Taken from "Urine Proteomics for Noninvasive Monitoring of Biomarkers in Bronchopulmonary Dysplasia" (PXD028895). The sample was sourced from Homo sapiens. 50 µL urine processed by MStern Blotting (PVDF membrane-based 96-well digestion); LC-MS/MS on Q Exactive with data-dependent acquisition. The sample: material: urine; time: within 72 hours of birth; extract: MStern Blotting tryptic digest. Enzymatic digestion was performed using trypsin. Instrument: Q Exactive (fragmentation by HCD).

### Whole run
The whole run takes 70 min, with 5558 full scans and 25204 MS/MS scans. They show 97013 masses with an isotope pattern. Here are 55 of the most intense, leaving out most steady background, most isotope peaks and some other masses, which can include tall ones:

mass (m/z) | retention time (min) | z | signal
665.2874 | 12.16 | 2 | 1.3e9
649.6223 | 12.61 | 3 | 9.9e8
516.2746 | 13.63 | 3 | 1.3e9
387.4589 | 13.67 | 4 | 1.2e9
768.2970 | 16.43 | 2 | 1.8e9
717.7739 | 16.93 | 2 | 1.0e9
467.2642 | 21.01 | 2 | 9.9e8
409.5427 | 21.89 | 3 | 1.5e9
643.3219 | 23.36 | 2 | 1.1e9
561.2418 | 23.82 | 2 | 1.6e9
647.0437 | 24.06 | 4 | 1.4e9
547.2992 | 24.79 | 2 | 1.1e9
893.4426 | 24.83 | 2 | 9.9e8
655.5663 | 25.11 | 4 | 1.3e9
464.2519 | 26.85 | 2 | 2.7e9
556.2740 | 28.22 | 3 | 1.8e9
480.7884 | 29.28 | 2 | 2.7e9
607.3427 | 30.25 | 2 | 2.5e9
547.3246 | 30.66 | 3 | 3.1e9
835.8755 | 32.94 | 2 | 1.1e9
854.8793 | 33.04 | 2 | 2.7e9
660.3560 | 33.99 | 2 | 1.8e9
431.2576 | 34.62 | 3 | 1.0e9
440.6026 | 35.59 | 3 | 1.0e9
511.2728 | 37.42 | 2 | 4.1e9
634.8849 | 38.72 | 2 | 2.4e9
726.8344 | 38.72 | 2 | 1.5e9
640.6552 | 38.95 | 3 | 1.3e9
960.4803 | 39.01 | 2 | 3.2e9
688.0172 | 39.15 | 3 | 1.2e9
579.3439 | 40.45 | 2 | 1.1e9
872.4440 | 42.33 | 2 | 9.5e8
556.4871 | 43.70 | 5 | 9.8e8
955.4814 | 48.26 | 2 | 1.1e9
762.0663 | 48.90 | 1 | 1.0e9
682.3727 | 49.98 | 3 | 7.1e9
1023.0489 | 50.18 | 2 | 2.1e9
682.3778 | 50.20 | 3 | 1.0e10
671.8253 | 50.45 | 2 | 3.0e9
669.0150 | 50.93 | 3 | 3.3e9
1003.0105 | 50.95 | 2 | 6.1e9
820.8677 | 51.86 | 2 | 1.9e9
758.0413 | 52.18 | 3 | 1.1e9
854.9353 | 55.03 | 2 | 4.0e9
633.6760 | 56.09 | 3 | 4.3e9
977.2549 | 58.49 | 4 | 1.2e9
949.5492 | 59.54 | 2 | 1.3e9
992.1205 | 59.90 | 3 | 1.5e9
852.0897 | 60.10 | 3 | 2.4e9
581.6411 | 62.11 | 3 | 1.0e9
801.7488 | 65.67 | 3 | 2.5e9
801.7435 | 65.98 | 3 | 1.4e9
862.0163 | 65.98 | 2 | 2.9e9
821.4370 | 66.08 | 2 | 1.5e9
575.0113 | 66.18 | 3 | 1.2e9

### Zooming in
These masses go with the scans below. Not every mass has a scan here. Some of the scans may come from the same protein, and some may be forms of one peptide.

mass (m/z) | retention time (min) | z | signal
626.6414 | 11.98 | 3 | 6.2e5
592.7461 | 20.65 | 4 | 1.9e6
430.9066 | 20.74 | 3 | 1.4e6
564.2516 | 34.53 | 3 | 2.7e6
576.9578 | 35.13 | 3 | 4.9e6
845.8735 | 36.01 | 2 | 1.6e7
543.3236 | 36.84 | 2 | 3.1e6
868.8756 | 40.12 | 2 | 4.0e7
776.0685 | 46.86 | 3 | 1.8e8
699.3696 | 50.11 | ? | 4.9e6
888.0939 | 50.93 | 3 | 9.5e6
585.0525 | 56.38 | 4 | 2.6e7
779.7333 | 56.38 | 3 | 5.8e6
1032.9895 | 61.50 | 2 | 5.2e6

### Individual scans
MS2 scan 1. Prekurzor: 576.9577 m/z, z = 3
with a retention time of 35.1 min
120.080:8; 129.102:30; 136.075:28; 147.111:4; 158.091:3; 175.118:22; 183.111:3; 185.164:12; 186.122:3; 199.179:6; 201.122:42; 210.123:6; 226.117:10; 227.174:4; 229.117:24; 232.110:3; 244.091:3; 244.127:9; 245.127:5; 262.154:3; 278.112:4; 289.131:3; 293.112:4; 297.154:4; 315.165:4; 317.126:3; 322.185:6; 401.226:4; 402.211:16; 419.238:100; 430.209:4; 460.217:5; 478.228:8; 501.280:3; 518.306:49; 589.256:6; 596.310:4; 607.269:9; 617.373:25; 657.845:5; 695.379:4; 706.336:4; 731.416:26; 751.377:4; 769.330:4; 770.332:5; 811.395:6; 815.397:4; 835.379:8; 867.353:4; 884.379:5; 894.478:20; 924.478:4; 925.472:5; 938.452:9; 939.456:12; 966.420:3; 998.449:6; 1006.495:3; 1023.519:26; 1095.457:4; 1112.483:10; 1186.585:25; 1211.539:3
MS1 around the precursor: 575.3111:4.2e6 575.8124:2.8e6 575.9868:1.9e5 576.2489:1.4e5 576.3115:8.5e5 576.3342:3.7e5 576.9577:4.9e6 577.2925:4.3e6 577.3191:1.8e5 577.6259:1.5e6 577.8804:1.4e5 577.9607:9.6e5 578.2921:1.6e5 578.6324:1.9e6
Fragment ions:
- y1, 175.118
- y2, 322.185
- y3, 419.238
- y3 2+, 210.123
- y4, 518.306
- y5, 617.373
- y6, 731.416
- y7, 894.478
- y8, 1023.519
- y9, 1186.585
- y10 2+, 657.845
- y13 2+, 815.397
- b2, 229.117
- b6, 706.336
- b7, 835.379
- b8, 998.449
- b9, 1112.483
- y1-NH3, 158.091
- y3-H2O, 401.226
- y3-NH3, 402.211
- y4-NH3, 501.280
- y8-NH3, 1006.495
- b9-NH3, 1095.457
- a2, 201.122
- int DK, 244.127
- int PF, 245.127
- int YN, 278.112
- int YE, 293.112
- int ADK, 315.165
- int ADKY, 478.228
- imm. F, 120.080
- imm. Y, 136.075
Candidate: VEADKYEYNVVPFR, probability 0.99

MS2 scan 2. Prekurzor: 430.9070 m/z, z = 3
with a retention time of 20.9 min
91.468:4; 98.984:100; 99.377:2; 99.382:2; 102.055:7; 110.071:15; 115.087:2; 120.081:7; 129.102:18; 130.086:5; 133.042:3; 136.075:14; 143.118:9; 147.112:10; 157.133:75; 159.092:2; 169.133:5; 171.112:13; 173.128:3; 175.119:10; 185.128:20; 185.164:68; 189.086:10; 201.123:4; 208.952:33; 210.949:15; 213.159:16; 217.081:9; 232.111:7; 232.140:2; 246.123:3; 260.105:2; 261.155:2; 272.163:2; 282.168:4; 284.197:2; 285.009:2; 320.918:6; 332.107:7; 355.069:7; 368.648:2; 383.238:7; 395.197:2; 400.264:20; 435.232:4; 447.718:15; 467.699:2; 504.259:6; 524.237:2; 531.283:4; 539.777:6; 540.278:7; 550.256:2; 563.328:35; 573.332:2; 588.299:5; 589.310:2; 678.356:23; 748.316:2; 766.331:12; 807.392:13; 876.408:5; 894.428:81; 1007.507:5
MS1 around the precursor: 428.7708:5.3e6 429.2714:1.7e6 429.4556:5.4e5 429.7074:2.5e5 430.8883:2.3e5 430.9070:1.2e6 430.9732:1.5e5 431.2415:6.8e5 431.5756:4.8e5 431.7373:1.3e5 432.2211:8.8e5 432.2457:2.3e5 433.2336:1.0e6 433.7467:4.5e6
Fragment ions:
- y1, 147.112
- y3, 400.264
- y4, 563.328
- y4 2+, 282.168
- y5, 678.356
- y6, 807.392
- y7, 894.428
- y7 2+, 447.718
- y8, 1007.507
- y8 2+, 504.259
- y9 2+, 539.777
- y10 2+, 589.310
- b2, 213.159
- b3, 284.197
- y1-H2O, 129.102
- y1-NH3, 130.086
- y3-NH3, 383.238
- y6-H2O 2+, 395.197
- a2, 185.164
- int VA-CO, 143.118
- int AI-CO, 157.133
- int VA, 171.112
- int IS-CO, 173.128
- int AI, 185.128
- int SE-CO, 189.086
- int IS, 201.123
- int SE, 217.081
- int SED, 332.107
- imm. E, 102.055
- imm. Y, 136.075
- y9 2+ iso1, 540.278
Candidate: IVAISEDYPRK, probability 0.99

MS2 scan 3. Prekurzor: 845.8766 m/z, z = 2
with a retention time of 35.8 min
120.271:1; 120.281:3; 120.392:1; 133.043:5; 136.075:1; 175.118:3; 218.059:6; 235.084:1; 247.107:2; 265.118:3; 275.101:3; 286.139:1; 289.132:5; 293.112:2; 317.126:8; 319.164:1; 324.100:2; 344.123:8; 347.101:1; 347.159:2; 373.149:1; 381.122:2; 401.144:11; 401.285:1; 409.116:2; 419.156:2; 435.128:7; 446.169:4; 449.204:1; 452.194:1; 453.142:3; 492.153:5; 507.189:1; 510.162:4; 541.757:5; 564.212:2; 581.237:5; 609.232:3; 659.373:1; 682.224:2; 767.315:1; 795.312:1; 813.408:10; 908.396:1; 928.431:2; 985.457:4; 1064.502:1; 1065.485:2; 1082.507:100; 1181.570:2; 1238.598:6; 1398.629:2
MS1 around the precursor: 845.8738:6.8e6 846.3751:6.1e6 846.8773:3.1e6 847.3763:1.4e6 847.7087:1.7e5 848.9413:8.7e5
Fragment ions:
- y1, 175.118
- y3, 401.285
- y5, 659.373
- y7, 813.408
- y8, 928.431
- y9, 985.457
- y10, 1082.507
- y10 2+, 541.757
- y11, 1181.570
- y12, 1238.598
- y13, 1398.629
- b2, 293.112
- b3, 453.142
- b4, 510.162
- b5, 609.232
- y10-H2O, 1064.502
- y10-NH3, 1065.485
- b2-H2O, 275.101
- b3-H2O, 435.128
- b4-H2O, 492.153
- a2, 265.118
- a5, 581.237
- int C[+57.0215]G, 218.059
- int C[+57.0215]GV, 317.126
- int YC[+57.0215], 324.100
- int YC[+57.0215]G, 381.122
- imm. C(cam), 133.043
- imm. Y, 136.075
Candidate: EYC[+57.0215]GVPGDGD[-18.0106]EELLR, probability 0.85

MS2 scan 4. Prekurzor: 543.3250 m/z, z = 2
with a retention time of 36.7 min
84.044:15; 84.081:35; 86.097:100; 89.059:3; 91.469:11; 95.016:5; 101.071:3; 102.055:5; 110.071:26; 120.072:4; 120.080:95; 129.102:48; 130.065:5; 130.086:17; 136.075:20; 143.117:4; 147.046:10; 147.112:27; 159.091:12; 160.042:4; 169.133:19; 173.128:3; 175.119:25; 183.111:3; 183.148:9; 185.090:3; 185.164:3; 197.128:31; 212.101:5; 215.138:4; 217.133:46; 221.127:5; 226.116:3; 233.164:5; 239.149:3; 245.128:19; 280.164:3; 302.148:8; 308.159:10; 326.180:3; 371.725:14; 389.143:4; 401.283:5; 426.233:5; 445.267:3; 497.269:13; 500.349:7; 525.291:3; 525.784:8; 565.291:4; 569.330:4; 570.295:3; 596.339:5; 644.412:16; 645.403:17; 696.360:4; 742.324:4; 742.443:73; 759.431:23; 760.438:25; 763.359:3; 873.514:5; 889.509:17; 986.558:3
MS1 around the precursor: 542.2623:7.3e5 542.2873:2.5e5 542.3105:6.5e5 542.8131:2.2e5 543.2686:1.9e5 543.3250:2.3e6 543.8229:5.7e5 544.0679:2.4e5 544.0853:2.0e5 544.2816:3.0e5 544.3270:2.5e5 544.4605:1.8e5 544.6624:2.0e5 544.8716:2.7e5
Fragment ions:
- y1, 147.112
- y7, 742.443
- y7 2+, 371.725
- y8, 889.509
- y9, 986.558
- b2, 197.128
- y1-H2O, 129.102
- y1-NH3, 130.086
- a2, 169.133
- int PS, 185.090
- int PF-CO, 217.133
- int PF, 245.128
- int PSIQ, 426.233
- int PSIQA, 497.269
- int PSIQAV, 596.339
- imm. Q-NH3, 84.044
- imm. K-NH3, 84.081
- imm. L/I, 86.097
- imm. Q, 101.071
- imm. F, 120.080
Candidate: VPFPSIQAVK, probability 0.90

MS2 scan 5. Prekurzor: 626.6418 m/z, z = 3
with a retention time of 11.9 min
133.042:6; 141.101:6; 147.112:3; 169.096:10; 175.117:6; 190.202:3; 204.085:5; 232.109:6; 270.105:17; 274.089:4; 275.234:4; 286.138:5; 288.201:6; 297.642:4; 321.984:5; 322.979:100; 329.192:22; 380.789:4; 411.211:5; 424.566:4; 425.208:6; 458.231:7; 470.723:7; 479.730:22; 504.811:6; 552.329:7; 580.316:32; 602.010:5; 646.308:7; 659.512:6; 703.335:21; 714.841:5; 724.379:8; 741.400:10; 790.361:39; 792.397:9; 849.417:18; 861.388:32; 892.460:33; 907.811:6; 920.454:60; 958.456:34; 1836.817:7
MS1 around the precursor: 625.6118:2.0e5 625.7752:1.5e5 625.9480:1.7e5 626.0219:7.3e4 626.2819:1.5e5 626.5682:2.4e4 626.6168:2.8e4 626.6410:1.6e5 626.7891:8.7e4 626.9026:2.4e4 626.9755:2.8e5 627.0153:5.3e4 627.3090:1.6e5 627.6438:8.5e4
Fragment ions:
- y1, 175.117
- y3, 329.192
- y4, 458.231
- y6, 646.308
- y7, 703.335
- y8, 790.361
- y9, 861.388
- y10, 958.456
- y10 2+, 479.730
- b6, 580.316
- b8, 792.397
- b9, 849.417
- b9 2+, 425.208
- b10, 920.454
- y10-H2O 2+, 470.723
- a10, 892.460
- int PA-CO, 141.101
- int PA, 169.096
- int PDG, 270.105
Candidate: RPSPAAPDGAPASGTSEPGR, probability 0.99

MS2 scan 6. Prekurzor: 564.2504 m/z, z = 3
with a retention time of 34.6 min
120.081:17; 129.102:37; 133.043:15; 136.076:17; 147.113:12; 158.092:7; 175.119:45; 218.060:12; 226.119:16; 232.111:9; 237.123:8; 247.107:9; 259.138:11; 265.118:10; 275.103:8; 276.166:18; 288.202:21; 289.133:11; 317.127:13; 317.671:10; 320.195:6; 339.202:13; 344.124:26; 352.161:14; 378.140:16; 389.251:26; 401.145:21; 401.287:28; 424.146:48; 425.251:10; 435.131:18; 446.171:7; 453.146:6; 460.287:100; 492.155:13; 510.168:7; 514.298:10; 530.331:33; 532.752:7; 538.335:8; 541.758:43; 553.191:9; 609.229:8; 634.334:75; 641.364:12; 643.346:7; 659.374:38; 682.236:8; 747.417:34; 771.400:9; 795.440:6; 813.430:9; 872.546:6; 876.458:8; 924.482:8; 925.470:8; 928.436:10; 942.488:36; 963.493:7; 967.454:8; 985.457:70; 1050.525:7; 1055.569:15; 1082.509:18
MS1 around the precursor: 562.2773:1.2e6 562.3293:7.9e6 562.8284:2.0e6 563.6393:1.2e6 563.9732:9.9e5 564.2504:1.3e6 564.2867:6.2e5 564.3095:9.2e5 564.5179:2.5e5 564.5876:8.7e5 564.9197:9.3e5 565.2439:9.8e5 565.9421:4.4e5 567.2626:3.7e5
Fragment ions:
- y1, 175.119
- y2, 288.202
- y3, 401.287
- y4, 530.331
- y5, 659.374
- y8, 928.436
- y9, 985.457
- y10, 1082.509
- y10 2+, 541.758
- b3, 453.146
- b4, 510.168
- b5, 609.229
- y1-NH3, 158.092
- y5-H2O, 641.364
- y9-H2O, 967.454
- y10-H2O 2+, 532.752
- b2-H2O, 275.103
- b3-H2O, 435.131
- b4-H2O, 492.155
- a2, 265.118
- int C[+57.0215]GV, 317.127
- int PGD[-18.0106]GD, 424.146
- int PGD[-18.0106]GDE, 553.191
- imm. C(cam), 133.043
- imm. Y, 136.076
Candidate: EYC[+57.0215]GVPGD[-18.0106]GDEELLR, probability 0.50 / EYC[+57.0215]GVPGDGD[-18.0106]EELLR, probability 0.40
Localization is not certain.

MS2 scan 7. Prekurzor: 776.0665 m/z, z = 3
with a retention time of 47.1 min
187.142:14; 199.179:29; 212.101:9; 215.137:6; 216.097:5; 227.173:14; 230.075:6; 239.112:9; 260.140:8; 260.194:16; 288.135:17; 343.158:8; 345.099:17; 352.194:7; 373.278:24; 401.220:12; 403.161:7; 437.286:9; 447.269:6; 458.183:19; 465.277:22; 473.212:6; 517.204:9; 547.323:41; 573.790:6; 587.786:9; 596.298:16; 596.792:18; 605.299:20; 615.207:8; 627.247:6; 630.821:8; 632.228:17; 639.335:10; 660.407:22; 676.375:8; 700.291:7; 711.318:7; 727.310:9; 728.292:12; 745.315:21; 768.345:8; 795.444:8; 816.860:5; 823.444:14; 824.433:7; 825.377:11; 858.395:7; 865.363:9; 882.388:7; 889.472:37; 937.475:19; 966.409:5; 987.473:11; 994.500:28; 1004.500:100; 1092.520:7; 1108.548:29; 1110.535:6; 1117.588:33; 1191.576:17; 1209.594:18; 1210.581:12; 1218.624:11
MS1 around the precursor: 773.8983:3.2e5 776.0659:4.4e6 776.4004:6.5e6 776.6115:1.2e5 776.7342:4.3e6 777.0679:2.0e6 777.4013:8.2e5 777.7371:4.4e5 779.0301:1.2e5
Fragment ions: none
Candidate: unknown

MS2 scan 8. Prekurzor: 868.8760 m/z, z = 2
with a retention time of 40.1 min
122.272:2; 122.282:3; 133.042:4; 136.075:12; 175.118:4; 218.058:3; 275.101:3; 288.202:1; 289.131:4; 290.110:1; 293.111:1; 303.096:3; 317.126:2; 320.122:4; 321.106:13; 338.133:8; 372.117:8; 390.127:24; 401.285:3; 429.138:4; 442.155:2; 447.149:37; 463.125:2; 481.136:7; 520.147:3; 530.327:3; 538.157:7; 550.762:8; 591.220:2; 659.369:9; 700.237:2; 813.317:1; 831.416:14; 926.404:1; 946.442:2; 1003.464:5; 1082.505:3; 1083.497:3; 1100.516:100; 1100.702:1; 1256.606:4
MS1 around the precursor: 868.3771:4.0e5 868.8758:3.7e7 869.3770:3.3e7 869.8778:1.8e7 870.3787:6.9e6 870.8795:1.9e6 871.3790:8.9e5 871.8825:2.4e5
Compared with scan 3, this peptide measures about 46.00 Da heavier. The peaks in common include that scan's y1, y3 and y5.
Fragment ions:
- y1, 175.118
- y2, 288.202
- y3, 401.285
- y4, 530.327
- y5, 659.369
- y7, 831.416
- y8, 946.442
- y9, 1003.464
- y10, 1100.516
- y10 2+, 550.762
- y12, 1256.606
- b2, 321.106
- b3, 481.136
- b4, 538.157
- y10-H2O, 1082.505
- y10-NH3, 1083.497
- b2-H2O, 303.096
- b3-H2O, 463.125
- b4-H2O, 520.147
- a2, 293.111
- int C[+57.0215]G, 218.058
- int C[+57.0215]GV, 317.126
- int PGDGD, 442.155
- imm. C(cam), 133.042
- imm. Y, 136.075
Candidate: [+27.9949]-EYC[+57.0215]GVPGDGDEELLR, probability 0.85

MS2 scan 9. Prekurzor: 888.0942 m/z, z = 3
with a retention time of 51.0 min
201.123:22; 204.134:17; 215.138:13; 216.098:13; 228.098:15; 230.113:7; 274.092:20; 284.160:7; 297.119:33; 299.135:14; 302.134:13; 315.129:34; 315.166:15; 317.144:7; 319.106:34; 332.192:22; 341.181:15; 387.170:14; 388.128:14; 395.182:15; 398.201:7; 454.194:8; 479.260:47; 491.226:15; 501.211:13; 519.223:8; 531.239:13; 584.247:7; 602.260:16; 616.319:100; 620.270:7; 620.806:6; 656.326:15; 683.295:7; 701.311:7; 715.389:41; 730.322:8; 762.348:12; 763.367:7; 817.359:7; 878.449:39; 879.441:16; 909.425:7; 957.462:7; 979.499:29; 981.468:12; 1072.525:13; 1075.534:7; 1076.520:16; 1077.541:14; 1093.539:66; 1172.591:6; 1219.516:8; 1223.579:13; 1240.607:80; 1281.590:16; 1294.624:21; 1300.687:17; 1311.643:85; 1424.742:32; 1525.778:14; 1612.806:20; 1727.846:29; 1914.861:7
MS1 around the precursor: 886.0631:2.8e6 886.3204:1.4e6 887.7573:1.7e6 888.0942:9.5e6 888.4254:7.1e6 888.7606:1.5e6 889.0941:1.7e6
Fragment ions: none
Candidate: no reliable match

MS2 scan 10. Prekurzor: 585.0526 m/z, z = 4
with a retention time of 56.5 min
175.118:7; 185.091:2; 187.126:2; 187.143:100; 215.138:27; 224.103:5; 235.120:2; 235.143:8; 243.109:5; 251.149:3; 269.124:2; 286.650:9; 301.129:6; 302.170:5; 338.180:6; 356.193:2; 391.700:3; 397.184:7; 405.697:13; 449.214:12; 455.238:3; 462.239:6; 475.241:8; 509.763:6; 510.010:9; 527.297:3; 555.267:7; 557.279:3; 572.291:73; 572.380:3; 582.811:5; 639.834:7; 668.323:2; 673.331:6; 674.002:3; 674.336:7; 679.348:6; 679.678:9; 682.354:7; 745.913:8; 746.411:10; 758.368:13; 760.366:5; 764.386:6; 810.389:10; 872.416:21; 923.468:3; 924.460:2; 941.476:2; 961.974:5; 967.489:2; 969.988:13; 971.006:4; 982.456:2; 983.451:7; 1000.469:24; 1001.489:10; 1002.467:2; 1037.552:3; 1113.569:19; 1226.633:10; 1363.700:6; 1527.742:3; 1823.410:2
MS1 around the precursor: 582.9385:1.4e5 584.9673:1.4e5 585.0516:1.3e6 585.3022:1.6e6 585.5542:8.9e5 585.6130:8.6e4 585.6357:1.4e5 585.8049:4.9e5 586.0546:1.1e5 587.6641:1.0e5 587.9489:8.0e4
Fragment ions:
- y1, 175.118
- y2, 338.180
- y3, 475.241
- y4, 572.291
- y4 2+, 286.650
- y5, 758.368
- y6, 872.416
- y7, 1000.469
- y8, 1113.569
- y8 2+, 557.279
- y9, 1226.633
- y10, 1363.700
- y10 2+, 682.354
- y10 3+, 455.238
- y14 2+, 941.476
- y15 2+, 969.988
- y16 3+, 679.348
- y16 4+, 509.763
- b2, 215.138
- b3, 302.170
- y4-NH3, 555.267
- y7-NH3, 983.451
- b16-NH3 2+, 923.468
- a2, 187.143
- int SP, 185.091
- int PH, 235.120
- int NQ, 243.109
- int HL, 251.149
- int PGN, 269.124
- int YH, 301.129
- int NQL, 356.193
- int PGNQ, 397.184
- int LYHL, 527.297
- int PGNQLY, 673.331
- y16 4+ iso1, 510.010
- y16 3+ iso1, 679.678
Candidate: TLSPGNQLYHLIQNWPHYR, probability 0.99

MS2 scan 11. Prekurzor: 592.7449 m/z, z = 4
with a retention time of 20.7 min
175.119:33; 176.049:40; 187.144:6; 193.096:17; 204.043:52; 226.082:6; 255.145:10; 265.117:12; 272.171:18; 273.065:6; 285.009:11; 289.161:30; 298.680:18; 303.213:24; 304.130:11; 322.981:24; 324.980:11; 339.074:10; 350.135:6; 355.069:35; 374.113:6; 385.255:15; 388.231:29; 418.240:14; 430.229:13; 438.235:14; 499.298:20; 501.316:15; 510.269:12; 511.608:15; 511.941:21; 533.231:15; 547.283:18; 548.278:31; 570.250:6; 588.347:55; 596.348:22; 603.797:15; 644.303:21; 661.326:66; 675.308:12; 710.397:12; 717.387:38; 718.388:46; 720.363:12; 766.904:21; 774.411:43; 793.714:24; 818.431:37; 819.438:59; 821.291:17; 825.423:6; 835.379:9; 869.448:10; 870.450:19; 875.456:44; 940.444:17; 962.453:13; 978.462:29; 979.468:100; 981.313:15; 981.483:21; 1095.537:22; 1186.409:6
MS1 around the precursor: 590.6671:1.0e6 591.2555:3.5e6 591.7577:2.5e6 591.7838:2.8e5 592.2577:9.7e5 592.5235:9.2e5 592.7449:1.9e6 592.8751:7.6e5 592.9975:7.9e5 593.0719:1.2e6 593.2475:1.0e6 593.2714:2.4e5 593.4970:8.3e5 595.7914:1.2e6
Fragment ions:
- y2, 303.213
- y3, 418.240
- y4, 547.283
- y5, 661.326
- y6, 774.411
- y7, 875.456
- y7 2+, 438.235
- y9, 1095.537
- y9 2+, 548.278
- b7, 821.291
- b8, 981.313
- y5-NH3, 644.303
- y10-H2O 2+, 603.797
- int YEG, 350.135
Candidate: SGSYHC[+57.0215]EC[+57.0215]YEGYTLNEDRK, probability 0.99

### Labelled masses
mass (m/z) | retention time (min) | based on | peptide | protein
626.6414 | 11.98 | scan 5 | RPSPAAPDGAPASGTSEPGR | MATN3
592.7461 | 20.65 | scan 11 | SGSYHC[+57.0215]EC[+57.0215]YEGYTLNEDRK | MATN3
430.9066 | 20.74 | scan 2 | IVAISEDYPRK | DSG2
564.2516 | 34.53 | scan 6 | EYC[+57.0215]GVPGD[-18.0106]GDEELLR (site uncertain) | AMBP
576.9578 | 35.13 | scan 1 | VEADKYEYNVVPFR | CILP2
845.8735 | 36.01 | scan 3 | EYC[+57.0215]GVPGDGD[-18.0106]EELLR | AMBP
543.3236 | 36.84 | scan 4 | VPFPSIQAVK | CPA1
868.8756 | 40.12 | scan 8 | [+27.9949]-EYC[+57.0215]GVPGDGDEELLR | AMBP
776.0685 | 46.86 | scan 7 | unlabelled | -
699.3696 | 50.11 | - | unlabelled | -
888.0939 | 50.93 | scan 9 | unlabelled | -
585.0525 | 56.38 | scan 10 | TLSPGNQLYHLIQNWPHYR | PGLYRP1
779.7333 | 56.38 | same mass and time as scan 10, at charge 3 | TLSPGNQLYHLIQNWPHYR | PGLYRP1
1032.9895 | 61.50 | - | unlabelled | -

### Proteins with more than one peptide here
- Scans 5 and 11: 2 peptides of Matrilin-3 (MATN3, O15232). These scans cover residues 51-70 and 326-344 of its 486 residues.